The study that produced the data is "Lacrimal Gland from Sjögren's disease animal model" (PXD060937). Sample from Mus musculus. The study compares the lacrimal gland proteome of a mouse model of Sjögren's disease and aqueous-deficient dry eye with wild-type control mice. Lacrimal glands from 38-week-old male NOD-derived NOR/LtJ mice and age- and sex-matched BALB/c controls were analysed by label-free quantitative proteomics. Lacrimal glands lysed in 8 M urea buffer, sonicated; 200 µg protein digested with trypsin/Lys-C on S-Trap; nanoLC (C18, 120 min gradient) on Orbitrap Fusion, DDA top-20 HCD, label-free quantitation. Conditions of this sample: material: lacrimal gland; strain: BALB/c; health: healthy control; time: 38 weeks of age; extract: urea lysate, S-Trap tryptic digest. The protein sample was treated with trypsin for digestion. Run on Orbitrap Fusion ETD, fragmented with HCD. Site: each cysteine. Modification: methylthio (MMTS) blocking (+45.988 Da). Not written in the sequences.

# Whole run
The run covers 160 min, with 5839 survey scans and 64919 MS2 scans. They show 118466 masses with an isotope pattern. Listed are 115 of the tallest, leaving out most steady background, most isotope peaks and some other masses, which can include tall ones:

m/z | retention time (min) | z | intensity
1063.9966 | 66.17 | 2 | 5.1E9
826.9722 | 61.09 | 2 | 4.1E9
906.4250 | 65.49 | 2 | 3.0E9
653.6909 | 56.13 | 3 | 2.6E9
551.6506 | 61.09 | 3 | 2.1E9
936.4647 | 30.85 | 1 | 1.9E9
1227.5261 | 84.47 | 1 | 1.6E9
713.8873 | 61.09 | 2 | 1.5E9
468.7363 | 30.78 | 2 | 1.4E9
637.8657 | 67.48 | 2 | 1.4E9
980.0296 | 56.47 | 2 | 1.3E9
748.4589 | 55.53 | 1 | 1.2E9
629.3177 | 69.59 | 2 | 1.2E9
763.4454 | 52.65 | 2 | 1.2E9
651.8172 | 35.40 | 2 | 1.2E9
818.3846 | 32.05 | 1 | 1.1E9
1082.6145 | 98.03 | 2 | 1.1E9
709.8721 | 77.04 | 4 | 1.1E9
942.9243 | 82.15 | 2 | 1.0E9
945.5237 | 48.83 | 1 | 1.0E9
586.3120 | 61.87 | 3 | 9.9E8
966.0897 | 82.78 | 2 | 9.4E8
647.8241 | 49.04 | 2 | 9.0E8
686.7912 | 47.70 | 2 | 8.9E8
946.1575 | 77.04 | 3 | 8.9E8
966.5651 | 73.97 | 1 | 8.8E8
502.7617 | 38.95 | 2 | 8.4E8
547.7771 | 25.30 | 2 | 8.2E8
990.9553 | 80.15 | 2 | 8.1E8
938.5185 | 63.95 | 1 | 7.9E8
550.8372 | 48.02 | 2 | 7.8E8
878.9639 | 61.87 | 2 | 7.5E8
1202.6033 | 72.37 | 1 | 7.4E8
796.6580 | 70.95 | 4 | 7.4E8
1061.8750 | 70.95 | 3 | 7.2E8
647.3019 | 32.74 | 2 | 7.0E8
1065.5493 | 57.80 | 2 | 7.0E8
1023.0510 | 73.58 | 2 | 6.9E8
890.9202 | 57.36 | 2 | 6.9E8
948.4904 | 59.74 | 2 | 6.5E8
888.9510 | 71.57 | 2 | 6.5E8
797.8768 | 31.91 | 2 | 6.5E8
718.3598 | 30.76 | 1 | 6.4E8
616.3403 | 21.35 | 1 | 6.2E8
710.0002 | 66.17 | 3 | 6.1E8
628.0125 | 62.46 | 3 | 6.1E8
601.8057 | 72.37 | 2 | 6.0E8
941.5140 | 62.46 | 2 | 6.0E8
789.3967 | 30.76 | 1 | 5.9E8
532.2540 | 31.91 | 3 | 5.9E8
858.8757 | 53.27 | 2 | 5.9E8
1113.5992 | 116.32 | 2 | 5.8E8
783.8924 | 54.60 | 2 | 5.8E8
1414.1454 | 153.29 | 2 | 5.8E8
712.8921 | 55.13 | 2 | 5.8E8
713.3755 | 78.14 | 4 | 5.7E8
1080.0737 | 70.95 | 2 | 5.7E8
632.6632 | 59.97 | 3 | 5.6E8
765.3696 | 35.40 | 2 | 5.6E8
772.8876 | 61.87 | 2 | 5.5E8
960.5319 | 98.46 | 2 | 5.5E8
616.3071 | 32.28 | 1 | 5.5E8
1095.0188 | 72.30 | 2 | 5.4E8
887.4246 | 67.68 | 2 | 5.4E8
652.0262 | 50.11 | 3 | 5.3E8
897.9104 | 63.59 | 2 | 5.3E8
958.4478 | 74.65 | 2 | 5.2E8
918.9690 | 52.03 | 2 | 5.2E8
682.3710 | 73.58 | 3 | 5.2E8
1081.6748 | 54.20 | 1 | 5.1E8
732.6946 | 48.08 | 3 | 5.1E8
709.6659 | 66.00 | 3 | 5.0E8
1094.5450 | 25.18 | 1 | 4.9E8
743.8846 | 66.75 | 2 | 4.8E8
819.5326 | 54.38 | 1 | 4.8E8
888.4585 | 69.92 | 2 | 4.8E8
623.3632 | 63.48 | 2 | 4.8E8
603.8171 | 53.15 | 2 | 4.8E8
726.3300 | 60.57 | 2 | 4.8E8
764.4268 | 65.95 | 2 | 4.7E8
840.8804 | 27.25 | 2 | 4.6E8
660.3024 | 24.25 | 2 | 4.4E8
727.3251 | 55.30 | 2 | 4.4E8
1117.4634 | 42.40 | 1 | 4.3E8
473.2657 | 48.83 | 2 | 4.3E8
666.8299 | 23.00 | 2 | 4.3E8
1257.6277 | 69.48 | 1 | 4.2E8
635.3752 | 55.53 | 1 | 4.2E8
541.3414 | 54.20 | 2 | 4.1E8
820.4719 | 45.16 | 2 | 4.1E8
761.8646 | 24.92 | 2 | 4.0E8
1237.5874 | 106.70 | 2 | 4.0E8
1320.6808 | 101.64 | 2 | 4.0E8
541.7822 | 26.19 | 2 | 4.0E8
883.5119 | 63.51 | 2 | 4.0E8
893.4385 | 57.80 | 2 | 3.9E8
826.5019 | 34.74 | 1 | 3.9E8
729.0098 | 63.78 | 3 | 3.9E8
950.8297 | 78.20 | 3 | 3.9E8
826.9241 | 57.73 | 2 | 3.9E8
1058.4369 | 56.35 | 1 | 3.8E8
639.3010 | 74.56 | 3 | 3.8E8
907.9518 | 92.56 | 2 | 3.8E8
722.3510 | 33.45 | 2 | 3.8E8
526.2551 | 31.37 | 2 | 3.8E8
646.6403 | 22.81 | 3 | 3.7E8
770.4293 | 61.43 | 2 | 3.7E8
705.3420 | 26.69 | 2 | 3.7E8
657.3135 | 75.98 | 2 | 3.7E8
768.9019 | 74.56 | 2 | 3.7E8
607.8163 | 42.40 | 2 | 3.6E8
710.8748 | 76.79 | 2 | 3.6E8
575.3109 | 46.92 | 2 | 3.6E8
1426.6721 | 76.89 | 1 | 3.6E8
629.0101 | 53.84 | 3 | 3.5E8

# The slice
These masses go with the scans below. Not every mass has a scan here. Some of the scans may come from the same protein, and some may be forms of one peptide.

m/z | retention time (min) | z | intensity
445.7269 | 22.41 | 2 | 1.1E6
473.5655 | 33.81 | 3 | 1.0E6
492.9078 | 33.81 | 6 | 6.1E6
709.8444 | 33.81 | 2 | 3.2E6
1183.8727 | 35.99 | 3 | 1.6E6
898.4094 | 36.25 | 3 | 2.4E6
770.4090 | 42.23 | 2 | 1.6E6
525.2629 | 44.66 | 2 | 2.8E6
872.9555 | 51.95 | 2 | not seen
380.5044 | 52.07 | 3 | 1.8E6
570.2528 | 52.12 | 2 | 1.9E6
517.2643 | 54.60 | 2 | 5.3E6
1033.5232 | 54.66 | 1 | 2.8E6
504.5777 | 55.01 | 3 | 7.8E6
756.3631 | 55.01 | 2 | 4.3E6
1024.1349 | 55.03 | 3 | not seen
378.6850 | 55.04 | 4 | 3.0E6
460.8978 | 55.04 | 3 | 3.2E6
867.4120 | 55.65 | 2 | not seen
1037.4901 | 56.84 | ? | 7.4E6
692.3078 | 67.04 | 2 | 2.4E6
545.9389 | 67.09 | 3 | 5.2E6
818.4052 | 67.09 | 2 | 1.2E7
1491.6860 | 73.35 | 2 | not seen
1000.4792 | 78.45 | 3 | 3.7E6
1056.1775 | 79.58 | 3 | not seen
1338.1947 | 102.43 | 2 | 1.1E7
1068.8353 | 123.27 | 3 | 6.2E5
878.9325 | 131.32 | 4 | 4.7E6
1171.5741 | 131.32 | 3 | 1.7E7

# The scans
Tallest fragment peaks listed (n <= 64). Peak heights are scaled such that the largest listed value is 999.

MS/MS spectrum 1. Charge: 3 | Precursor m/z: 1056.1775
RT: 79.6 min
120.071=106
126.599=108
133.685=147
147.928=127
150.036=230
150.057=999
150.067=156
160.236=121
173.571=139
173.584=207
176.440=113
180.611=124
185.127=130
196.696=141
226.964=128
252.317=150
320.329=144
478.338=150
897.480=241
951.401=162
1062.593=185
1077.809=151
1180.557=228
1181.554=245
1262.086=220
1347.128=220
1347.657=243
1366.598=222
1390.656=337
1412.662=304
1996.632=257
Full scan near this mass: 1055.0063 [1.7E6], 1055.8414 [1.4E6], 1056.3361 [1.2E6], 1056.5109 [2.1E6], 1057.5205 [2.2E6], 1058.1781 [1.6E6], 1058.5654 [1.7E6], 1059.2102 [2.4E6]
Fragment ions: 1180.557 [y_20(2+)]; 1262.086 [y_21(2+) +Y]; 1347.128 [y_23(2+) +GL]; 1390.656 [y_24(2+) +S]; 185.127 [b_2 +IA]
Assignment: IATTSGLYGTN[+0.9840]LMEHTEIDHWLEFSATK - less likely
Source protein: Bifunctional glutamate/proline--tRNA ligase (Eprs1, Q8CGC7), if the peptide is right

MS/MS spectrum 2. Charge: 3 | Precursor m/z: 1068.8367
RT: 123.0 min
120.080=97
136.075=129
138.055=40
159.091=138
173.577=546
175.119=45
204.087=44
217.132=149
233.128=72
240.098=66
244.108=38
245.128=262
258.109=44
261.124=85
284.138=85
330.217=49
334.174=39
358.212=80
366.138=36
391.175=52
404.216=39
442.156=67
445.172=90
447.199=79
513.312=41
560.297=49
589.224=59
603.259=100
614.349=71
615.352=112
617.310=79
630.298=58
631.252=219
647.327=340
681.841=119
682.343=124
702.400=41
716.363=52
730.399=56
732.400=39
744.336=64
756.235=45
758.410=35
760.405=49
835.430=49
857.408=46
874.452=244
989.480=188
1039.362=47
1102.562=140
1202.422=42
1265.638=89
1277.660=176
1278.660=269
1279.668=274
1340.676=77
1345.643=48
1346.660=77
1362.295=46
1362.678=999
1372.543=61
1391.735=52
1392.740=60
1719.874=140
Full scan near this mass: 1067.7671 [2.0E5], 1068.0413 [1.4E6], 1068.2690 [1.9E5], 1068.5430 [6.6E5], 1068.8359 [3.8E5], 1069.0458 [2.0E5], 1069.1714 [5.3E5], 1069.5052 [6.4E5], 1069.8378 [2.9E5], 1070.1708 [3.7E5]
Fragment ions: 175.119 [y_1 +R]; 647.327 [y_5]; 760.405 [y_6 +L]; 874.452 [y_7 +N]; 989.480 [y_8 +D]; 1102.562 [y_9 +L]; 1265.638 [y_10 +Y]; 1362.678 [y_11 +P]; 681.841 [y_11(2+)]; 1719.874 [y_14 +PFI]; 258.109 [b_2 +EQ]; 756.235 [b_6]; 1039.362 [b_8 +PW]; 1202.422 [b_9 +Y]; 1372.543 [b_11 +IG]; 630.298 [y_5-NH3]; 1345.643 [y_11-NH3]; 240.098 [b_2-H2O]; 442.156 [b_4-H2O]; 589.224 [b_5-H2O]; 217.132 [internal-PF-CO]; 233.128 [internal-PY-CO]; 245.128 [internal-PF]; 261.124 [internal-PY]; 284.138 [internal-PW]; 334.174 [internal-YIG]; 358.212 [internal-LPF]; 447.199 [internal-PWY]; 617.310 [internal-PWYIG]; 716.363 [internal-PYLDNL]; 120.080 [imm F]; 136.075 [imm Y]; 159.091 [imm W]; 682.343 [y_11(2+) isotope]
Assignment: EQSDFCPWYIGLPFIPYLDNLPNFNR - almost certain
Source protein: Eukaryotic peptide chain release factor GTP-binding subunit ERF3A (Gspt1, Q8R050)

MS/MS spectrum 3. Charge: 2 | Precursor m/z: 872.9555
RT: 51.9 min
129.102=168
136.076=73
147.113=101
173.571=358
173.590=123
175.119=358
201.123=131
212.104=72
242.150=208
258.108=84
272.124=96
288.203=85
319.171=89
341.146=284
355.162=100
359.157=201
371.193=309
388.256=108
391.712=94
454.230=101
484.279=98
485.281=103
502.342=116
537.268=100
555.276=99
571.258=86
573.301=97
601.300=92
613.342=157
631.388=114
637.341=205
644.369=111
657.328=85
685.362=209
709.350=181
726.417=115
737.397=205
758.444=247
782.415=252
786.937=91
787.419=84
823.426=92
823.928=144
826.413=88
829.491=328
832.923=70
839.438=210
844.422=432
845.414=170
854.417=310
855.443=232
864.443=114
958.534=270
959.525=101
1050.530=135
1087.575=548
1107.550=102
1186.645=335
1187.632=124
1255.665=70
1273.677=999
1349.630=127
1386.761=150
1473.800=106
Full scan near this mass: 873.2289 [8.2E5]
Fragment ions: 175.119 [y_1 +R]; 288.203 [y_2 +L]; 644.369 [y_5 +ENL]; 829.491 [y_7 +GK]; 958.534 [y_8 +E]; 1087.575 [y_9 +E]; 1186.645 [y_10 +V]; 1273.677 [y_11 +S]; 637.341 [y_11(2+)]; 1386.761 [y_12 +I]; 1473.800 [y_13 +S]; 737.397 [y_13(2+)]; 786.937 [y_14(2+) +V]; 272.124 [b_3 +GDV]; 359.157 [b_4 +S]; 1255.665 [y_11-H2O]; 341.146 [b_4-H2O]; 454.230 [b_5-H2O]; 864.443 [precursor-NH3(2+)]; 201.123 [internal-SI]
Assignment: GDVSISVEEGKENLLR - almost certain
Source protein: Bifunctional glutamate/proline--tRNA ligase (Eprs1, Q8CGC7)

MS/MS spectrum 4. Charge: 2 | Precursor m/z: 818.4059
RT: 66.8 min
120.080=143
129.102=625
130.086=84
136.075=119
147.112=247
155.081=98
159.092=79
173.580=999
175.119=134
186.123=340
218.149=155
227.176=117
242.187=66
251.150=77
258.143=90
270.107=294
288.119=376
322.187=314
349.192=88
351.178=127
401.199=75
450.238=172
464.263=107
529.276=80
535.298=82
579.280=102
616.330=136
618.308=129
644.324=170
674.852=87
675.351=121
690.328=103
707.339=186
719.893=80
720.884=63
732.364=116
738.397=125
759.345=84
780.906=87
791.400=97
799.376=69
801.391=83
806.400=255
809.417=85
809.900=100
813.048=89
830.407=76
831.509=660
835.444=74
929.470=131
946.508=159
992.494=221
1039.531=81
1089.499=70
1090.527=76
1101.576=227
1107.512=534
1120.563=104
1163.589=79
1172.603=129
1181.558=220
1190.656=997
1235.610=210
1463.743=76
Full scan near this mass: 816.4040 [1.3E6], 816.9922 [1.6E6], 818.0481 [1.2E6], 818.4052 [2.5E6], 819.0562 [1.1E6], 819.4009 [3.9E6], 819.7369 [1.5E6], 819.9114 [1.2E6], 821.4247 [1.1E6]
Fragment ions: 147.112 [y_1 +K]; 218.149 [y_2 +A]; 349.192 [y_3 +M]; 450.238 [y_4 +T]; 579.280 [y_5 +E]; 707.339 [y_6 +Q]; 806.400 [y_7 +V]; 992.494 [y_8 +W]; 1107.512 [y_9 +D]; 1235.610 [y_10 +K]; 618.308 [y_10(2+)]; 674.852 [y_11(2+) +L]; 1463.743 [y_12 +D]; 732.364 [y_12(2+)]; 288.119 [b_3 +ATD]; 401.199 [b_4 +L]; 644.324 [b_6 +KD]; 830.407 [b_7 +W]; 929.470 [b_8 +V]; 529.276 [b_9(2+) +Q]; 129.102 [y_1-H2O]; 130.086 [y_1-NH3]; 1089.499 [y_9-H2O]; 155.081 [b_2-H2O]; 270.107 [b_3-H2O]; 1039.531 [b_9-H2O]; 616.330 [a_6]; 809.900 [precursor-NH3(2+)]; 159.092 [imm W]; 675.351 [y_11(2+) isotope]
Assignment: ATDLKDWVQETMAK - almost certain
Source protein: Haptoglobin (Hp, Q61646)

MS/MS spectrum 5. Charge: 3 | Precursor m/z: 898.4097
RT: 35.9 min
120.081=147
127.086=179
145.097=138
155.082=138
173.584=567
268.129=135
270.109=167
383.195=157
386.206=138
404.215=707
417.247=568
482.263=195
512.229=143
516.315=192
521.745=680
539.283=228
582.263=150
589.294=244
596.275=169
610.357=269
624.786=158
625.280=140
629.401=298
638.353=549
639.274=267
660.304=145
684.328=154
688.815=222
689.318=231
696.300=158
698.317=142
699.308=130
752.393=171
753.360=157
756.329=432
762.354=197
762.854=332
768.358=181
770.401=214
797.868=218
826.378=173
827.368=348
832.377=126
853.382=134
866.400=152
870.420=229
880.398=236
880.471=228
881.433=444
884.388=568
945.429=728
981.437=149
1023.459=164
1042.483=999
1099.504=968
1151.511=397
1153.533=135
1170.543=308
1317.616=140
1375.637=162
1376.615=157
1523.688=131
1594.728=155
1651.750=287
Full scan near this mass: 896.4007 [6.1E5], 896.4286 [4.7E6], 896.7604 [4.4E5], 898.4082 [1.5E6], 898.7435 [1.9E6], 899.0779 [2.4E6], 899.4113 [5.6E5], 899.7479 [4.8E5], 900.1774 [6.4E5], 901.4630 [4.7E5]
Fragment ions: 1042.483 [y_11]; 521.745 [y_11(2+)]; 1099.504 [y_12 +G]; 1170.543 [y_13 +A]; 1317.616 [y_14 +F]; 756.329 [b_8]; 827.368 [b_9 +A]; 884.388 [b_10 +G]; 981.437 [b_11 +P]; 1151.511 [b_13 +P[+15.9949]G]; 624.786 [b_14(2+) +P]; 660.304 [b_15(2+) +A]; 1376.615 [b_16 +G]; 688.815 [b_16(2+)]; 1523.688 [b_17 +F]; 762.354 [b_17(2+)]; 1594.728 [b_18 +A]; 797.868 [b_18(2+)]; 1651.750 [b_19 +G]; 826.378 [b_19(2+)]; 762.854 [y_17-H2O(2+)]; 127.086 [internal-GP-CO]; 155.082 [internal-GP]; 268.129 [internal-GPP[+15.9949]]; 120.081 [imm F]; 689.318 [b_16(2+) isotope]
Assignment: GAP[+15.9949]GDRGEAGPP[+15.9949]GPAGFAGP[+15.9949]P[+15.9949]GADGQP[+15.9949]GAK - less likely
Source protein: Collagen alpha-1(I) chain (Col1a1, P11087), if the peptide is right

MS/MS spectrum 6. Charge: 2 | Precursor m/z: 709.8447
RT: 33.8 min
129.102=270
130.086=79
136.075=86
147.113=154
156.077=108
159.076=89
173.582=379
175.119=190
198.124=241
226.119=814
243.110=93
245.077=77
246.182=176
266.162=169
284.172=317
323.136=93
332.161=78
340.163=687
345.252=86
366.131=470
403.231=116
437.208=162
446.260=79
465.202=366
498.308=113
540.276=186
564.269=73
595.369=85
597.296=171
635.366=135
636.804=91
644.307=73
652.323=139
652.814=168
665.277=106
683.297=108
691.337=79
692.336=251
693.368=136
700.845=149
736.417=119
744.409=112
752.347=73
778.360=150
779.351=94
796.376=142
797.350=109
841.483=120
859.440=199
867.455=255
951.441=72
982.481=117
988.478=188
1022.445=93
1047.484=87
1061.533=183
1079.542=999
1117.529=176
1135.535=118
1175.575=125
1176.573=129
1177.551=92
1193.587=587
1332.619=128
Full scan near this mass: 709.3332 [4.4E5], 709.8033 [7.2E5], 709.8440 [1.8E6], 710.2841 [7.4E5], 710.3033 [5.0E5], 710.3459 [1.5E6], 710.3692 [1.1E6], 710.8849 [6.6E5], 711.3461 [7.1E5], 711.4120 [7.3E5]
Fragment ions: 147.113 [y_1 +K]; 284.172 [y_2 +H]; 498.308 [y_4 +TI]; 635.366 [y_5 +H]; 736.417 [y_6 +T]; 867.455 [y_7 +M]; 982.481 [y_8 +D]; 1079.542 [y_9 +P]; 540.276 [y_9(2+)]; 1193.587 [y_10 +N]; 597.296 [y_10(2+)]; 226.119 [b_2 +PQ]; 340.163 [b_3 +N]; 437.208 [b_4 +P]; 683.297 [b_6 +DM]; 1022.445 [b_9 +THT]; 1135.535 [b_10 +I]; 636.804 [b_11(2+) +H]; 129.102 [y_1-H2O]; 130.086 [y_1-NH3]; 266.162 [y_2-H2O]; 1061.533 [y_9-H2O]; 1175.575 [y_10-H2O]; 1176.573 [y_10-NH3]; 652.323 [y_11-H2O(2+)]; 652.814 [y_11-NH3(2+)]; 323.136 [b_3-NH3]; 665.277 [b_6-H2O]; 1117.529 [b_10-H2O]; 198.124 [a_2]; 700.845 [precursor-H2O(2+)]; 243.110 [internal-QN]
Assignment: PQNPDMTHTIHK - almost certain
Source protein: Endoplasmic reticulum-Golgi intermediate compartment protein 1 (Ergic1, Q9DC16)

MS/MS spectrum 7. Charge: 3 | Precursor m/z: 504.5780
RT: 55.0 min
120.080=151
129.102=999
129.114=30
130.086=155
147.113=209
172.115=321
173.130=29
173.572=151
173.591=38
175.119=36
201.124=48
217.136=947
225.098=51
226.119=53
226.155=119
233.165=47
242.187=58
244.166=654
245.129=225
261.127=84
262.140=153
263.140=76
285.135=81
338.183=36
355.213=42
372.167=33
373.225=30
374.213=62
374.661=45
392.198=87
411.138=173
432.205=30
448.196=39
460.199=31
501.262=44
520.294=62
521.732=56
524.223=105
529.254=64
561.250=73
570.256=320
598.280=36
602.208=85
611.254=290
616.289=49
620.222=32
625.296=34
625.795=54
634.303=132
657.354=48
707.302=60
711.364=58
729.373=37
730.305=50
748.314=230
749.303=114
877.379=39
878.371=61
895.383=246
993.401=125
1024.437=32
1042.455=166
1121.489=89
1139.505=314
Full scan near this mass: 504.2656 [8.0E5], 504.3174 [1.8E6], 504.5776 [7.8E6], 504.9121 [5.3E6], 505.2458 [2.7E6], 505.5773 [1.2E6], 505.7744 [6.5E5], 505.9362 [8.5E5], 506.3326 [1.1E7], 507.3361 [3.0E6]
Fragment ions: 147.113 [y_1 +K]; 262.140 [y_2 +D]; 411.138 [y_3 +C]; 524.223 [y_4 +L]; 611.254 [y_5 +S]; 748.314 [y_6 +H]; 374.661 [y_6(2+)]; 895.383 [y_7 +F]; 448.196 [y_7(2+)]; 1042.455 [y_8 +F]; 521.732 [y_8(2+)]; 1139.505 [y_9 +P]; 570.256 [y_9(2+)]; 634.303 [y_10(2+) +K]; 245.129 [b_2 +MI]; 373.225 [b_3 +K]; 625.795 [b_10(2+)]; 129.102 [y_1-H2O]; 130.086 [y_1-NH3]; 730.305 [y_6-H2O]; 877.379 [y_7-H2O]; 1024.437 [y_8-H2O]; 1121.489 [y_9-H2O]; 561.250 [y_9-H2O(2+)]; 625.296 [y_10-H2O(2+)]; 217.136 [a_2]; 173.130 [internal-SL-CO]; 201.124 [internal-SL]; 225.098 [internal-HS]; 226.155 [internal-KP]; 242.187 [internal-IK]; 285.135 [internal-FH]; 338.183 [internal-HSL]; 372.167 [internal-FHS]; 392.198 [internal-PFF]; 432.205 [internal-FFH]; 520.294 [internal-KPFF]; 529.254 [internal-PFFH]; 616.289 [internal-PFFHS]; 729.373 [internal-PFFHSL]; 120.080 [imm F]
Assignment: MIKPFFHSLCDK - almost certain
Source protein: Thioredoxin (Txn, P10639)

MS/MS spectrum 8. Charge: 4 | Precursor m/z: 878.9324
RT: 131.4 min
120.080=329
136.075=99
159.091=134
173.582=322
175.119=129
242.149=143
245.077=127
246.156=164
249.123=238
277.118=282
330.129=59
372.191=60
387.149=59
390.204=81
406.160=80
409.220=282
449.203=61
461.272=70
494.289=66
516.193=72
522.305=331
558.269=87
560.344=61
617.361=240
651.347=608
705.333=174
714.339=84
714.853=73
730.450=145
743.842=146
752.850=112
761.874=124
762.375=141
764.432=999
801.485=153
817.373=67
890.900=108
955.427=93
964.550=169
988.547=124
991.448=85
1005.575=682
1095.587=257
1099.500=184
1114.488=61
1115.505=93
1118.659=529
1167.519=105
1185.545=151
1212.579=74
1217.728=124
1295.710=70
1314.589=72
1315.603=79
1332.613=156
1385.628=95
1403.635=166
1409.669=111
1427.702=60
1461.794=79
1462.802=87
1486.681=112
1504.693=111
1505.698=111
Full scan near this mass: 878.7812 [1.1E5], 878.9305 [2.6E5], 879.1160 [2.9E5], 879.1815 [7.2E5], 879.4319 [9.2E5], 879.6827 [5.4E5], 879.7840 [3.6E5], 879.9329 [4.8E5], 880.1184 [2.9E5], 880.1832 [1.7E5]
Fragment ions: 175.119 [y_1 +R]; 246.156 [y_2 +A]; 409.220 [y_3 +Y]; 522.305 [y_4 +L]; 651.347 [y_5 +E]; 764.432 [y_6 +L]; 1005.575 [y_8 +QI]; 1118.659 [y_9 +L]; 1217.728 [y_10 +V]; 1461.794 [y_12 +DE]; 277.118 [b_2 +EF]; 390.204 [b_3 +L]; 1114.488 [b_9]; 1185.545 [b_10 +A]; 1332.613 [b_11 +F]; 1403.635 [b_12 +A]; 1504.693 [b_13 +T]; 752.850 [b_13(2+)]; 890.900 [b_15(2+) +FE]; 955.427 [b_16(2+) +E]; 988.547 [y_8-NH3]; 494.289 [y_8-H2O(2+)]; 372.191 [b_3-H2O]; 558.269 [b_4-H2O]; 1167.519 [b_10-H2O]; 1314.589 [b_11-H2O]; 1385.628 [b_12-H2O]; 1486.681 [b_13-H2O]; 743.842 [b_13-H2O(2+)]; 817.373 [b_14-H2O(2+)]; 249.123 [a_2]; 242.149 [internal-LQ]; 245.077 [internal-DE]; 330.129 [internal-EEA]; 387.149 [internal-EAAD]; 406.160 [internal-FEE]; 449.203 [internal-ATFE]; 120.080 [imm F]; 136.075 [imm Y]; 159.091 [imm W]; 1315.603 [b_11-H2O isotope]; 1462.802 [y_12 isotope]; 1505.698 [b_13 isotope]
Assignment: EFLWQEGHSAFATFEEAADEVLQILELYAR - almost certain
Source protein: Bifunctional glutamate/proline--tRNA ligase (Eprs1, Q8CGC7)

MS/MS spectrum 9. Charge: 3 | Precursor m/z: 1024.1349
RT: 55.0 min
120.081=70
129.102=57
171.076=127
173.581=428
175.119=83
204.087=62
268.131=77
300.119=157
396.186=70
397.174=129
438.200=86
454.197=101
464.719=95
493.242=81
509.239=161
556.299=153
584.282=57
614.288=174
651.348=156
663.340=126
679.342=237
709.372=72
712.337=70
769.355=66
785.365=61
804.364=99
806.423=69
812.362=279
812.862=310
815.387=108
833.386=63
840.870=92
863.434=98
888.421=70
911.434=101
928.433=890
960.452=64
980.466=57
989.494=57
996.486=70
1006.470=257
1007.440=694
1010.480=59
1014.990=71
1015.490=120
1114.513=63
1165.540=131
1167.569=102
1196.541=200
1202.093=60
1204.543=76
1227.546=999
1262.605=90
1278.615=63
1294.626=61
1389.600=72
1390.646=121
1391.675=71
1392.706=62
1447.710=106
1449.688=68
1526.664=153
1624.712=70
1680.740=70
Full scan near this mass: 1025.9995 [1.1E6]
Fragment ions: 175.119 [y_1 +R]; 815.387 [y_9]; 928.433 [y_10 +P[+15.9949]]; 464.719 [y_10(2+)]; 1114.513 [y_12 +GE]; 1227.546 [y_13 +P[+15.9949]]; 1526.664 [y_16 +P[+15.9949]GE]; 812.362 [y_17(2+) +P]; 1680.740 [y_18 +G]; 840.870 [y_18(2+)]; 1196.541 [y_25(2+)]; 679.342 [b_8]; 1262.605 [b_14]; 1447.710 [b_16 +QG]; 651.348 [a_8]; 268.131 [internal-P[+15.9949]GP]; 300.119 [internal-P[+15.9949]GE]; 396.186 [internal-QGPP[+15.9949]]; 397.174 [internal-PP[+15.9949]GE]; 438.200 [internal-P[+15.9949]GPP[+15.9949]G]; 493.242 [internal-PP[+15.9949]GAPG]; 509.239 [internal-P[+15.9949]GPP[+15.9949]GA]; 584.282 [internal-PGPQGF]; 120.081 [imm F]; 812.862 [y_17(2+) isotope]
Assignment: GLP[+15.9949]GPP[+15.9949]GAPGPQGFQGPP[+15.9949]GEP[+15.9949]GEP[+15.9949]GGSGPMGPR - less likely
Source protein: Collagen alpha-1(I) chain (Col1a1, P11087), if the peptide is right

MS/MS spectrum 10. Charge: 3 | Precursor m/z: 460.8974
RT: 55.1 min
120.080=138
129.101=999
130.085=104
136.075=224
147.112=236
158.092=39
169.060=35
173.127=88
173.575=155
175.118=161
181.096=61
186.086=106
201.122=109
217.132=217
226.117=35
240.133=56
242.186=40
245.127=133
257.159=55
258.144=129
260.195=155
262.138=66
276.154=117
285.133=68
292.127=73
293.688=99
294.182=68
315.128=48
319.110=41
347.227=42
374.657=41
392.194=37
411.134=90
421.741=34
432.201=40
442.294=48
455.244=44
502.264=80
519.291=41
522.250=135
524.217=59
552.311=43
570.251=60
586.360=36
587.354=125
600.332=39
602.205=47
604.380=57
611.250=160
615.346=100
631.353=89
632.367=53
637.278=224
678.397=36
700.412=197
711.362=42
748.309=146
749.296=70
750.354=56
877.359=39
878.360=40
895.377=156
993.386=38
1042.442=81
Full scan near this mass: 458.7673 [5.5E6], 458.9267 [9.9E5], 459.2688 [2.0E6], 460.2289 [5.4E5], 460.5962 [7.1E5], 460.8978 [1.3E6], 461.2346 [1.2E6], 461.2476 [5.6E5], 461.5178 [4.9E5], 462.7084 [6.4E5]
Against scan 7, this peptide measures about 131.04 Da lighter. The two peak together, so the shorter may have broken off the longer in the ion source. Recurring here: that scan's y_3, y_4, y_5, y_6, y_6(2+), y_7, y_8 and y_9(2+). Moved by the same mass: scan 7's b_3 to 242.186 (b_2 here).
Fragment ions: 147.112 [y_1 +K]; 262.138 [y_2 +D]; 411.134 [y_3 +C]; 524.217 [y_4 +L]; 611.250 [y_5 +S]; 748.309 [y_6 +H]; 374.657 [y_6(2+)]; 895.377 [y_7 +F]; 1042.442 [y_8 +F]; 570.251 [y_9(2+) +P]; 242.186 [b_2 +IK]; 129.101 [y_1-H2O]; 130.085 [y_1-NH3]; 877.359 [y_7-H2O]; 392.194 [internal-PFF]; 432.201 [internal-FFH]; 120.080 [imm F]; 878.360 [y_7-H2O isotope]
Assignment: IKPFFHSLCDK - almost certain
Source protein: Thioredoxin (Txn, P10639)

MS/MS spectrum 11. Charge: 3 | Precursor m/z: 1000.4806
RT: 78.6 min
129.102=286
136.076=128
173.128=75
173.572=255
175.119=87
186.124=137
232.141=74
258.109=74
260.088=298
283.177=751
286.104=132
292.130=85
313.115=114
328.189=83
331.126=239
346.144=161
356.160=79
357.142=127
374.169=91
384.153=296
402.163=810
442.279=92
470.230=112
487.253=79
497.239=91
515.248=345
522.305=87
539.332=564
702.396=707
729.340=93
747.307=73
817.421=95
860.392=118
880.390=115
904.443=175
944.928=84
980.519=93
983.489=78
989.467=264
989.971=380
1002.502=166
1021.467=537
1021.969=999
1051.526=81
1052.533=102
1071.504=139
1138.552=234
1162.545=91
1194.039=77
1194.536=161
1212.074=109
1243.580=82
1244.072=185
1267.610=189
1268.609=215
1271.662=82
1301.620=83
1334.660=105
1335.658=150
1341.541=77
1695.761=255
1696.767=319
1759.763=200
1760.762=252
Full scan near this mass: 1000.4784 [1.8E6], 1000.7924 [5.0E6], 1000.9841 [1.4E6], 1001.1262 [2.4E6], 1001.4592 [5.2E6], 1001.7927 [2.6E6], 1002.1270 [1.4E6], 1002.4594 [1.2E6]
Fragment ions: 175.119 [y_1 +R]; 1138.552 [y_13]; 1267.610 [y_14 +E]; 1335.658 [b_14]; 1071.504 [b_23(2+)]; 497.239 [y_12-NH3(2+)]; 1268.609 [y_14 isotope]
Assignment: GHRGFSGLQGPPGSPGSPGEQGPSGASGPAGPR with an M+2 precursor - about even
Source protein: Collagen alpha-1(I) chain (Col1a1, P11087), if the peptide is right

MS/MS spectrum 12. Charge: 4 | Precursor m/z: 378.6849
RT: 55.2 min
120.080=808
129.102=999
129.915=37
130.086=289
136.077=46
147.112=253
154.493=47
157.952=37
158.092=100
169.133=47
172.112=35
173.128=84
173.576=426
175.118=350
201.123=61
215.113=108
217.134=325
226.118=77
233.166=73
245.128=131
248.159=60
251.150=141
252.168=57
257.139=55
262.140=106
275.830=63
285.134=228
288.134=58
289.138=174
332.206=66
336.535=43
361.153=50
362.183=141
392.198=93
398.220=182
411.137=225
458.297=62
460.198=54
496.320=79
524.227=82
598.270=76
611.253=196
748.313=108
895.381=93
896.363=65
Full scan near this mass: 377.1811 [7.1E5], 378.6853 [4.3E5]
Same neutral mass as scan 7, in a different charge state and at about the same time. Recurring here: scan 7's y_1, y_2, y_3, y_5, y_6 and y_7.
Fragment ions: 147.112 [y_1 +K]; 262.140 [y_2 +D]; 411.137 [y_3 +C]; 611.253 [y_5 +SL]; 748.313 [y_6 +H]; 895.381 [y_7 +F]; 129.102 [y_1-H2O]; 130.086 [y_1-NH3]; 217.134 [a_2]; 392.198 [internal-PFF]; 120.080 [imm F]
Assignment: MIKPFFHSLCDK - almost certain
Source protein: Thioredoxin (Txn, P10639)

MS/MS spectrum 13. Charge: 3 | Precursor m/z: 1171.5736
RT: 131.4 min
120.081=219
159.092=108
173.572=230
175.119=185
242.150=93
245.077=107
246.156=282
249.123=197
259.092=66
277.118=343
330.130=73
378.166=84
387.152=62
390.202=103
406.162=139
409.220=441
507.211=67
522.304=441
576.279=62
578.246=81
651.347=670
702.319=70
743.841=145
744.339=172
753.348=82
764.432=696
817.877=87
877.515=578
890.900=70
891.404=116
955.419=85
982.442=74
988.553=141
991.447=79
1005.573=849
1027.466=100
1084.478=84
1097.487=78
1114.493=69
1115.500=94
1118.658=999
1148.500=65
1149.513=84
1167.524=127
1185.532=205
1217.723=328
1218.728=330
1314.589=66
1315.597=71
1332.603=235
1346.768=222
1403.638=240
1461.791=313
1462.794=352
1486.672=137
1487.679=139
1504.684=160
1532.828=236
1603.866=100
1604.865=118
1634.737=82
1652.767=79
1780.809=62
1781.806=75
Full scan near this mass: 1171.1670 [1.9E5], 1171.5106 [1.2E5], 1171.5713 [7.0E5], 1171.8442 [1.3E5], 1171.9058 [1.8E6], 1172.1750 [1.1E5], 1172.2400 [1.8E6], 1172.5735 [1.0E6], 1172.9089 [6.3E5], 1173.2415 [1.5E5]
Same neutral mass as scan 8, in a different charge state and at about the same time. Shared peaks include scan 8's y_3, y_4, y_5, y_6, y_8, y_9, y_10 and y_12.
Fragment ions: 175.119 [y_1 +R]; 246.156 [y_2 +A]; 409.220 [y_3 +Y]; 522.304 [y_4 +L]; 651.347 [y_5 +E]; 764.432 [y_6 +L]; 877.515 [y_7 +I]; 1005.573 [y_8 +Q]; 1118.658 [y_9 +L]; 1217.723 [y_10 +V]; 1346.768 [y_11 +E]; 1461.791 [y_12 +D]; 1532.828 [y_13 +A]; 1603.866 [y_14 +A]; 277.118 [b_2 +EF]; 390.202 [b_3 +L]; 576.279 [b_4 +W]; 1027.466 [b_8]; 1114.493 [b_9 +S]; 1185.532 [b_10 +A]; 1332.603 [b_11 +F]; 1403.638 [b_12 +A]; 702.319 [b_12(2+)]; 1504.684 [b_13 +T]; 1780.809 [b_15 +FE]; 890.900 [b_15(2+)]; 955.419 [b_16(2+) +E]; 1148.500 [b_20(2+)]; 988.553 [y_8-NH3]; 1167.524 [b_10-H2O]; 1314.589 [b_11-H2O]; 1486.672 [b_13-H2O]; 743.841 [b_13-H2O(2+)]; 744.339 [b_13-NH3(2+)]; 1634.737 [b_14-NH3]; 817.877 [b_14-NH3(2+)]; 249.123 [a_2]; 242.150 [internal-LQ]; 245.077 [internal-DE]; 259.092 [internal-EE]; 330.130 [internal-EEA]; 378.166 [internal-TFE]; 387.152 [internal-EAAD]; 406.162 [internal-FEE]; 507.211 [internal-TFEE]; 120.081 [imm F]; 159.092 [imm W]; 891.404 [b_15(2+) isotope]; 1115.500 [b_9 isotope]; 1218.728 [y_10 isotope]; 1315.597 [b_11-H2O isotope]; 1462.794 [y_12 isotope]; 1487.679 [b_13-H2O isotope]; 1604.865 [y_14 isotope]; 1781.806 [b_15 isotope]
Assignment: EFLWQEGHSAFATFEEAADEVLQILELYAR - almost certain
Source protein: Bifunctional glutamate/proline--tRNA ligase (Eprs1, Q8CGC7)

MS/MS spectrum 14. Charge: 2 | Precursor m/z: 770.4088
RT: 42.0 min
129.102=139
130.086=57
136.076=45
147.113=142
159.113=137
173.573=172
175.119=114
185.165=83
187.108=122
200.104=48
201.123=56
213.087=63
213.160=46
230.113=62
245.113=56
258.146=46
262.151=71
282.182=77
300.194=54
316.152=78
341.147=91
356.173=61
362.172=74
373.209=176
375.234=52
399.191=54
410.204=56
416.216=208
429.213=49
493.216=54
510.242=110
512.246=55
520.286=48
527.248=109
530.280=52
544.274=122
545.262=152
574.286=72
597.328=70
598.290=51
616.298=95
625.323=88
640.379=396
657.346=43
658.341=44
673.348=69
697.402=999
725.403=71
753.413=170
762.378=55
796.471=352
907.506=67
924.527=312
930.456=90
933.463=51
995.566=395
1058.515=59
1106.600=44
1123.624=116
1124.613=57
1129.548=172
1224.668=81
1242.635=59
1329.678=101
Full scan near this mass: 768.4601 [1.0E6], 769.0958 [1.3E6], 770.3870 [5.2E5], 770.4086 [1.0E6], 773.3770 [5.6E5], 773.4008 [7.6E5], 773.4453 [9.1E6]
Fragment ions: 175.119 [y_1 +R]; 262.151 [y_2 +S]; 375.234 [y_3 +L]; 640.379 [y_6 +PPA]; 697.402 [y_7 +G]; 796.471 [y_8 +V]; 924.527 [y_9 +Q]; 995.566 [y_10 +A]; 1123.624 [y_11 +Q]; 1224.668 [y_12 +T]; 187.108 [b_2 +SV]; 316.152 [b_3 +E]; 545.262 [b_5 +TQ]; 616.298 [b_6 +A]; 907.506 [y_9-NH3]; 1106.600 [y_11-NH3]; 399.191 [b_4-H2O]; 527.248 [b_5-H2O]; 598.290 [b_6-H2O]; 159.113 [a_2]; 200.104 [internal-QA]; 201.123 [internal-LS]; 230.113 [internal-TQ]; 282.182 [internal-PAL]; 429.213 [internal-TQAQ]
Assignment: SVETQAQVGPPALSR - almost certain
Source protein: Conserved oligomeric Golgi complex subunit 1 (Cog1, Q9Z160)

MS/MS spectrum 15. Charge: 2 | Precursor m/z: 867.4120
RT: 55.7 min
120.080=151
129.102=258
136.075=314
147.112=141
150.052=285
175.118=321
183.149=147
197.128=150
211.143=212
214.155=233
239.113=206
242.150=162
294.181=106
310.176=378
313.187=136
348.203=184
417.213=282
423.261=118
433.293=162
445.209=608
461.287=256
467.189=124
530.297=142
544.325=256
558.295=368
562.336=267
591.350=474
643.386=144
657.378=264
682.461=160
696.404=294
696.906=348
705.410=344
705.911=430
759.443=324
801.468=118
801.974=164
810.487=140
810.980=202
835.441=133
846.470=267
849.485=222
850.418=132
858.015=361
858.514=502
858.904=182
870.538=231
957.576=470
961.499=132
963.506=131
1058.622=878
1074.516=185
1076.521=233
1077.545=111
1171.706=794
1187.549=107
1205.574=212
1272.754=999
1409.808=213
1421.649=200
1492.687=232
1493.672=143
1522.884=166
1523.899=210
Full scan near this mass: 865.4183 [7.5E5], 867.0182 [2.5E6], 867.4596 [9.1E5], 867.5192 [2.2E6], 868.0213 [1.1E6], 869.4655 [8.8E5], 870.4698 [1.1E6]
Fragment ions: 147.112 [y_1 +K]; 294.181 [y_2 +F]; 591.350 [y_5 +PSL]; 759.443 [y_7 +PA]; 846.470 [y_8 +S]; 961.499 [y_9 +D]; 1076.521 [y_10 +D]; 1205.574 [y_11 +E]; 1421.649 [y_13 +SE]; 1492.687 [y_14 +A]; 242.150 [b_2 +QL]; 313.187 [b_3 +A]; 129.102 [y_1-H2O]; 1187.549 [y_11-H2O]; 214.155 [a_2]; 858.904 [precursor-NH3(2+)]; 120.080 [imm F]
Assignment: QLASEEDDSPAPSLFK - almost certain
Source protein: Conserved oligomeric Golgi complex subunit 1 (Cog1, Q9Z160)
Another precursor seems to contribute: LPLHTLTSSTPVVLVR/2 at m/z 867.02, with 175.118 [y_1]; 211.143 [b_2]; 461.287 [b_4]; 562.336 [b_5]; 682.461 [y_6]; 870.538 [y_8]; 957.576 [y_9]; 1058.622 [y_10]; 1171.706 [y_11]; 1272.754 [y_12]; 1409.808 [y_13]

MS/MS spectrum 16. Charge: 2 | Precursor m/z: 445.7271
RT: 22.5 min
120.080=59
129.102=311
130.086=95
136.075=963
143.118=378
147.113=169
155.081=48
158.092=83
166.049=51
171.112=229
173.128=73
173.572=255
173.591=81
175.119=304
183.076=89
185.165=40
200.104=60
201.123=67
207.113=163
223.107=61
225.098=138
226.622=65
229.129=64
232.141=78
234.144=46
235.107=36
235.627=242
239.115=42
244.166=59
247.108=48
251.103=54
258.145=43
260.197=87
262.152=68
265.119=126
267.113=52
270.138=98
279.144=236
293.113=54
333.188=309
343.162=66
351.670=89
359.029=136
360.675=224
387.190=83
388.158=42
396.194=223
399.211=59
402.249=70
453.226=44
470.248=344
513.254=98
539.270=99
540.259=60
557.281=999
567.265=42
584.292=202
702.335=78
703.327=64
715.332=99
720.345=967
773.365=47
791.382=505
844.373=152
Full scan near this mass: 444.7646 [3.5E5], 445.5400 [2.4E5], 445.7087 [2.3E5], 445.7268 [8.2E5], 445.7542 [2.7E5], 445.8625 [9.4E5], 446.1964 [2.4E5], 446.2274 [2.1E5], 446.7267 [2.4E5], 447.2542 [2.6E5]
Fragment ions: 175.119 [y_1 +R]; 232.141 [y_2 +G]; 333.188 [y_3 +T]; 470.248 [y_4 +H]; 235.627 [y_4(2+)]; 557.281 [y_5 +S]; 279.144 [y_5(2+)]; 720.345 [y_6 +Y]; 360.675 [y_6(2+)]; 791.382 [y_7 +A]; 396.194 [y_7(2+)]; 171.112 [b_2 +VA]; 158.092 [y_1-NH3]; 453.226 [y_4-NH3]; 226.622 [y_4-H2O(2+)]; 539.270 [y_5-H2O]; 270.138 [y_5-H2O(2+)]; 702.335 [y_6-H2O]; 351.670 [y_6-H2O(2+)]; 773.365 [y_7-H2O]; 387.190 [y_7-H2O(2+)]; 540.259 [b_5-H2O]; 143.118 [a_2]; 207.113 [internal-AY-CO]; 223.107 [internal-YS-CO]; 225.098 [internal-SH]; 235.107 [internal-AY]; 239.115 [internal-HT]; 251.103 [internal-YS]; 136.075 [imm Y]
Assignment: VAYSHTGR - almost certain
Source protein: Endoplasmic reticulum-Golgi intermediate compartment protein 1 (Ergic1, Q9DC16)

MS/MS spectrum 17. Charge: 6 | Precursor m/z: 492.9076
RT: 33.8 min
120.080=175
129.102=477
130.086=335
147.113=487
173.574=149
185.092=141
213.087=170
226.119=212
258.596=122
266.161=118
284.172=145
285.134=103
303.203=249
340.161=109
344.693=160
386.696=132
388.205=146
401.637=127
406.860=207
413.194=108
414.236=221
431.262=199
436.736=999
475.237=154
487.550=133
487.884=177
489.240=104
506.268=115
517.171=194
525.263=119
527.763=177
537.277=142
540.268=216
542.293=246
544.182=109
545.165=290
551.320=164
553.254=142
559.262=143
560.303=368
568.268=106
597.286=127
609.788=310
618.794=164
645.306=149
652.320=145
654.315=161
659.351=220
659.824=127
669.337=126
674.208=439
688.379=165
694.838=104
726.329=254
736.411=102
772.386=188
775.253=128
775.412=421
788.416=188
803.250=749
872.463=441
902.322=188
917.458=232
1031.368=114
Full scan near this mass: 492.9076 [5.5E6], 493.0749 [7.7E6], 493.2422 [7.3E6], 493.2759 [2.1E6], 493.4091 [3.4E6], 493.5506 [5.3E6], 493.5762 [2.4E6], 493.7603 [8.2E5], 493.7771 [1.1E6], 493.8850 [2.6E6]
Relative to scan 6, the neutral mass is about 1533.73 Da heavier. The two peak together, so the shorter may have broken off the longer in the ion source. Shared peaks include that scan's y_1, y_2, y_6, y_9(2+) and y_10(2+).
Fragment ions: 147.113 [y_1 +K]; 284.172 [y_2 +H]; 736.411 [y_6]; 540.268 [y_9(2+) +PDM]; 597.286 [y_10(2+) +N]; 652.320 [b_6]; 129.102 [y_1-H2O]; 130.086 [y_1-NH3]; 266.161 [y_2-H2O]; 694.838 [b_14-H2O(2+)]; 120.080 [imm F]
Assignment: VPGNFHVSTHSATAQPQNPDMTHTIHK - about even
Source protein: Endoplasmic reticulum-Golgi intermediate compartment protein 1 (Ergic1, Q9DC16), if the peptide is right

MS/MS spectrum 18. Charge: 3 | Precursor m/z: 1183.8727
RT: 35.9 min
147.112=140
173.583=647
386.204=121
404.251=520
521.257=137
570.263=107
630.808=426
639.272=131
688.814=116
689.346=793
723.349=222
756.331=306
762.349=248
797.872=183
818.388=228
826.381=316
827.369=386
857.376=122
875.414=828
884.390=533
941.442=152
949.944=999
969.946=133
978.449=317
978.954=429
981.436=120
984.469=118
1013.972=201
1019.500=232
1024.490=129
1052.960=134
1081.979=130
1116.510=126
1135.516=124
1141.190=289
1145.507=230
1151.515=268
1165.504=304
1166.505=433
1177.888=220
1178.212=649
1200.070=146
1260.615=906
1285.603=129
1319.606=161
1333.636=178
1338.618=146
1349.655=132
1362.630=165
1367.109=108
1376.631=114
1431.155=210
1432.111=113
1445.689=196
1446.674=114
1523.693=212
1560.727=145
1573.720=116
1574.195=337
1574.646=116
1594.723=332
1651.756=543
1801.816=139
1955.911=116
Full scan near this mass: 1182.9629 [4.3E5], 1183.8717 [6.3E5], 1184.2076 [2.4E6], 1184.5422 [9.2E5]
Fragment ions: 147.112 [y_1 +K]; 404.251 [y_4 +TGV]; 689.346 [y_7 +P[+15.9949]GD]; 818.388 [y_8 +E]; 875.414 [y_9 +G]; 949.944 [y_20(2+)]; 1955.911 [y_21 +G]; 978.449 [y_21(2+)]; 1013.972 [y_22(2+) +A]; 1200.070 [y_26(2+)]; 1333.636 [y_29(2+) +PP[+15.9949]G]; 1141.190 [y_37(3+)]; 570.263 [b_6]; 756.331 [b_8 +GE]; 827.369 [b_9 +A]; 884.390 [b_10 +G]; 981.436 [b_11 +P]; 1151.515 [b_13 +P[+15.9949]G]; 1319.606 [b_15 +PA]; 1376.631 [b_16 +G]; 688.814 [b_16(2+)]; 1523.693 [b_17 +F]; 762.349 [b_17(2+)]; 1594.723 [b_18 +A]; 797.872 [b_18(2+)]; 1651.756 [b_19 +G]; 826.381 [b_19(2+)]; 1431.155 [b_32(2+)]; 941.442 [y_20-NH3(2+)]; 969.946 [y_21-NH3(2+)]; 1177.888 [precursor-H2O(3+)]; 1178.212 [precursor-NH3(3+)]; 386.204 [internal-AKGE]; 978.954 [y_21(2+) isotope]
Assignment: GAP[+15.9949]GDRGEAGPP[+15.9949]GPAGFAGP[+15.9949]P[+15.9949]GADGQP[+15.9949]GAKGEP[+15.9949]GDTGVK - less likely
Source protein: Collagen alpha-1(I) chain (Col1a1, P11087), if the peptide is right

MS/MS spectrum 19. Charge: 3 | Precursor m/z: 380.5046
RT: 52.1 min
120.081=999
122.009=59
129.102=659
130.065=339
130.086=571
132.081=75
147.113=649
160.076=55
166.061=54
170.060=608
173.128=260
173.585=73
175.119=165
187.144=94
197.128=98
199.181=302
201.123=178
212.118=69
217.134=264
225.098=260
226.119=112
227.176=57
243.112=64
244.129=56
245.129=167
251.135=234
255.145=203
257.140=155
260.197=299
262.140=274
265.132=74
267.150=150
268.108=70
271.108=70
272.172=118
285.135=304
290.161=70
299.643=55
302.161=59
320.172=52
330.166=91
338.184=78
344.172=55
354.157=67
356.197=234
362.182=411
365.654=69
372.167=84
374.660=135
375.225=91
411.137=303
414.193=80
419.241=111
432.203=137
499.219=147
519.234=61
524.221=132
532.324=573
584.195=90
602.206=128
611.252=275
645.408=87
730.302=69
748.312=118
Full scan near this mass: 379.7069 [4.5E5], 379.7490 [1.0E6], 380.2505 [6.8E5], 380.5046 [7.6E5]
Against scan 10, the neutral mass is about 241.18 Da lighter. Shared peaks include that scan's y_1, y_2, y_3, y_4, y_5, y_6 and y_6(2+).
Fragment ions: 147.113 [y_1 +K]; 262.140 [y_2 +D]; 411.137 [y_3 +C]; 524.221 [y_4 +L]; 611.252 [y_5 +S]; 748.312 [y_6 +H]; 374.660 [y_6(2+)]; 245.129 [b_2 +PF]; 265.132 [b_4(2+) +FH]; 129.102 [y_1-H2O]; 130.086 [y_1-NH3]; 244.129 [y_2-H2O]; 730.302 [y_6-H2O]; 365.654 [y_6-H2O(2+)]; 299.643 [b_5-H2O(2+)]; 217.134 [a_2]; 320.172 [internal-HSL-H2O]; 338.184 [internal-HSL]; 354.157 [internal-FHS-H2O]; 372.167 [internal-FHS]; 432.203 [internal-FFH]; 519.234 [internal-FFHS]; 120.081 [imm F]
Assignment: PFFHSLCDK - almost certain
Source protein: Thioredoxin (Txn, P10639)

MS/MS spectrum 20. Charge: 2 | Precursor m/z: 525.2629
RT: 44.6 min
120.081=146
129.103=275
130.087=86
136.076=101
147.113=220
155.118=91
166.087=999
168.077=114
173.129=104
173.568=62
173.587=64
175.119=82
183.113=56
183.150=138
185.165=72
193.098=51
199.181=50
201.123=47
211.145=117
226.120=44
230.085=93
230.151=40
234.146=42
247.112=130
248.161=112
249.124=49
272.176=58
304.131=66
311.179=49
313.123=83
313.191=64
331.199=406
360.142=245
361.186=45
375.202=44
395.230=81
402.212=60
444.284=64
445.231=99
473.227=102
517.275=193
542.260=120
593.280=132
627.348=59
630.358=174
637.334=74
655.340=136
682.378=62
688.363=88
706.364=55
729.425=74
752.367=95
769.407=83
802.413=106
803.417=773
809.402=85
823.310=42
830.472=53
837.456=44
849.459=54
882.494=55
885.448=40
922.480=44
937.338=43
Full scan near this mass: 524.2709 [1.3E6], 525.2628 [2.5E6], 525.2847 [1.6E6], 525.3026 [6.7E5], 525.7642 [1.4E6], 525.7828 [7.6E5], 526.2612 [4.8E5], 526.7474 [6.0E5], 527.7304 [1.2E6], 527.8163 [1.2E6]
Fragment ions: 147.113 [y_1 +K]; 234.146 [y_2 +S]; 331.199 [y_3 +P]; 444.284 [y_4 +L]; 593.280 [y_5 +C]; 706.364 [y_6 +I]; 803.417 [y_7 +P]; 402.212 [y_7(2+)]; 247.112 [b_2 +VM[+15.9949]]; 129.103 [y_1-H2O]; 130.087 [y_1-NH3]; 313.191 [y_3-H2O]; 183.113 [b_2-CH4SO]; 360.142 [internal-PIC]; 473.227 [internal-PICL]
Assignment: VM[+15.9949]PICLPSK - almost certain
Source protein: Haptoglobin (Hp, Q61646)
Another precursor seems to contribute: GYTVLGVEGR/2 at m/z 525.78, with 175.119 [y_1]; 361.186 [y_3]; 517.275 [y_5]; 630.358 [y_6]; 729.425 [y_7]; 830.472 [y_8]

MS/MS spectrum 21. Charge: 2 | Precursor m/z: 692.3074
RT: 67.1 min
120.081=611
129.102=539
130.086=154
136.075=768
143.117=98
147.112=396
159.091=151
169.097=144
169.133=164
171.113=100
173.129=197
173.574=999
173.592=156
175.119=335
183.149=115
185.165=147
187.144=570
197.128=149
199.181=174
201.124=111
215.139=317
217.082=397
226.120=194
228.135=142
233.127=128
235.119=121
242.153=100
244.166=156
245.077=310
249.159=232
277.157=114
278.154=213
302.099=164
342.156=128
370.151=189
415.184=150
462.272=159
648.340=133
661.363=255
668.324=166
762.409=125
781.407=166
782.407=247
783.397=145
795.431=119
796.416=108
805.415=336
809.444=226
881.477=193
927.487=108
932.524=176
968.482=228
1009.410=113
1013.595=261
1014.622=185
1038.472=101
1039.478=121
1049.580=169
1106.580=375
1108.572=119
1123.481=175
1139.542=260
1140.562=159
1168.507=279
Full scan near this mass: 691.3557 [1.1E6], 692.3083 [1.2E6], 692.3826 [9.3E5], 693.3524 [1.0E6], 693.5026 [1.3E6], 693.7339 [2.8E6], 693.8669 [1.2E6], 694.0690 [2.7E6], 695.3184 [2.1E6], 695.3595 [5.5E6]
Fragment ions: 147.112 [y_1 +K]; 278.154 [y_2 +M]; 462.272 [y_4 +AL]; 805.415 [y_7 +LDD]; 968.482 [y_8 +Y]; 1139.542 [y_10 +GN]; 245.077 [b_2 +DE]; 302.099 [b_3 +G]; 129.102 [y_1-H2O]; 130.086 [y_1-NH3]; 217.082 [a_2]; 415.184 [internal-LDDA]; 136.075 [imm Y]
Assignment: DEGNYLDDALMK - almost certain
Source protein: Annexin A4 (Anxa4, P97429)

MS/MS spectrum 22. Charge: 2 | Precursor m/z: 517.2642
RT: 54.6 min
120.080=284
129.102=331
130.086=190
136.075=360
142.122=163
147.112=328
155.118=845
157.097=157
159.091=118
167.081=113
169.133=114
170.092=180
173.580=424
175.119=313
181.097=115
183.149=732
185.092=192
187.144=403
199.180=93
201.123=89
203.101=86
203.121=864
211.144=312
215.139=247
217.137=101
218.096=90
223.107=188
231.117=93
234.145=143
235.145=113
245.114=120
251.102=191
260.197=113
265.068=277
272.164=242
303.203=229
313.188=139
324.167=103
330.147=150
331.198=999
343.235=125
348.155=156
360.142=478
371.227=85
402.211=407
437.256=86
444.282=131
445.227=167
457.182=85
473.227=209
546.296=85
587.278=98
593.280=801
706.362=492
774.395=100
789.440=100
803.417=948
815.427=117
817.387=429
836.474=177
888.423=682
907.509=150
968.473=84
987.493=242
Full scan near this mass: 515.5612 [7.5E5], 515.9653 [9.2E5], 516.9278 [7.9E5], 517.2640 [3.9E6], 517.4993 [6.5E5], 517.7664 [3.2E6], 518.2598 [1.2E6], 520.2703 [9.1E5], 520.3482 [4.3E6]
Relative to scan 20, this peptide measures about 16.00 Da lighter. Recurring here: scan 20's y_1, y_2, y_3, y_4, y_5, y_6, y_7 and y_7(2+). Shifted by that mass: scan 20's b_2 to 231.117.
Fragment ions: 147.112 [y_1 +K]; 234.145 [y_2 +S]; 331.198 [y_3 +P]; 444.282 [y_4 +L]; 593.280 [y_5 +C]; 706.362 [y_6 +I]; 803.417 [y_7 +P]; 402.211 [y_7(2+)]; 231.117 [b_2 +VM]; 129.102 [y_1-H2O]; 130.086 [y_1-NH3]; 313.188 [y_3-H2O]; 203.121 [a_2]; 360.142 [internal-PIC]; 473.227 [internal-PICL]
Assignment: VMPICLPSK - almost certain
Source protein: Haptoglobin (Hp, Q61646)

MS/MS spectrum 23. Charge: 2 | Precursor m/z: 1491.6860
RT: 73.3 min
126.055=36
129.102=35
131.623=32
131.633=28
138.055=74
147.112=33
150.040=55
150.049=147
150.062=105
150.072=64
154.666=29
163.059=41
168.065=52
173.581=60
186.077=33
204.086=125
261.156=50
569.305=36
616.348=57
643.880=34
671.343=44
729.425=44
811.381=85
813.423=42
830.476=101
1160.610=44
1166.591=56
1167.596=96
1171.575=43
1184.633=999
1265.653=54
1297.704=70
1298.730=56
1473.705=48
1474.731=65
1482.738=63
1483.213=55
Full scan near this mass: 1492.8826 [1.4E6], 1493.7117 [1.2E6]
Fragment ions: no ion series assigned
Assignment: no reliable match

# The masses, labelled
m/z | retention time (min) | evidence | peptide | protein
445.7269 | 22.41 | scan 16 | VAYSHTGR | Ergic1
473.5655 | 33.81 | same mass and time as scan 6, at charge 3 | PQNPDMTHTIHK | Ergic1
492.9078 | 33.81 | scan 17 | VPGNFHVSTHSATAQPQNPDMTHTIHK (uncertain) | Ergic1, if the peptide is right
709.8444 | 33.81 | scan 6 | PQNPDMTHTIHK | Ergic1
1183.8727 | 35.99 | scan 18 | GAP[+15.9949]GDRGEAGPP[+15.9949]GPAGFAGP[+15.9949]P[+15.9949]GADGQP[+15.9949]GAKGEP[+15.9949]GDTGVK (only a guess) | Col1a1, if the peptide is right
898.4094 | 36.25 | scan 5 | GAP[+15.9949]GDRGEAGPP[+15.9949]GPAGFAGP[+15.9949]P[+15.9949]GADGQP[+15.9949]GAK (only a guess) | Col1a1, if the peptide is right
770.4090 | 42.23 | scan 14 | SVETQAQVGPPALSR | Cog1
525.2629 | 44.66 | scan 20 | VM[+15.9949]PICLPSK | Hp
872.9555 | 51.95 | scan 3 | GDVSISVEEGKENLLR | Eprs1
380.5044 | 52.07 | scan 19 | PFFHSLCDK | Txn
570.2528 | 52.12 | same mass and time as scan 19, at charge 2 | PFFHSLCDK | Txn
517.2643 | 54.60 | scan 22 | VMPICLPSK | Hp
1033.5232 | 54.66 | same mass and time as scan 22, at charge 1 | VMPICLPSK | Hp
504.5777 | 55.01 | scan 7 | MIKPFFHSLCDK | Txn
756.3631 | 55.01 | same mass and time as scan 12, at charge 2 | MIKPFFHSLCDK | Txn
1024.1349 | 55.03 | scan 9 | GLP[+15.9949]GPP[+15.9949]GAPGPQGFQGPP[+15.9949]GEP[+15.9949]GEP[+15.9949]GGSGPMGPR (only a guess) | Col1a1, if the peptide is right
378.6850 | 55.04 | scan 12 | MIKPFFHSLCDK | Txn
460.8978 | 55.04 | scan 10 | IKPFFHSLCDK | Txn
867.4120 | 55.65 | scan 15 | QLASEEDDSPAPSLFK | Cog1
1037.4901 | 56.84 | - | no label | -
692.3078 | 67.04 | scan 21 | DEGNYLDDALMK | Anxa4
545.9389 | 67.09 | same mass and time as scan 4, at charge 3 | ATDLKDWVQETMAK | Hp
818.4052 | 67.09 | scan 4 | ATDLKDWVQETMAK | Hp
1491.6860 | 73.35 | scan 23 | no label | -
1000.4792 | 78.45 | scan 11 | GHRGFSGLQGPPGSPGSPGEQGPSGASGPAGPR with an M+2 precursor (uncertain) | Col1a1, if the peptide is right
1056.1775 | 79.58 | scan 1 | IATTSGLYGTN[+0.9840]LMEHTEIDHWLEFSATK (only a guess) | Eprs1, if the peptide is right
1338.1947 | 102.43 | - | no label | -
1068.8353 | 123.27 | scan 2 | EQSDFCPWYIGLPFIPYLDNLPNFNR | Gspt1
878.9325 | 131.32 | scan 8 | EFLWQEGHSAFATFEEAADEVLQILELYAR | Eprs1
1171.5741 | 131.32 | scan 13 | EFLWQEGHSAFATFEEAADEVLQILELYAR | Eprs1

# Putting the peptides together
- Scans 3, 8 and 13: 2 peptides of Bifunctional glutamate/proline--tRNA ligase (Eprs1, Q8CGC7). These scans cover residues 26-41 and 1166-1195 of its 1512 residues. Scan 1 may belong here too.
- Scans 4, 20 and 22: 2 peptides of Haptoglobin (Hp, Q61646). These scans cover residues 203-211 and 333-346 of its 347 residues.
- Scans 6 and 16: 2 peptides of Endoplasmic reticulum-Golgi intermediate compartment protein 1 (Ergic1, Q9DC16). These scans cover residues 141-152 and 217-224 of its 290 residues. Scan 17 may belong here too.
- Scans 7, 10, 12 and 19: 3 peptides of Thioredoxin (Txn, P10639). These scans cover residues 37-48 of its 105 residues.
- Scans 14 and 15: 2 peptides of Conserved oligomeric Golgi complex subunit 1 (Cog1, Q9Z160). These scans cover residues 928-942 and 956-971 of its 980 residues.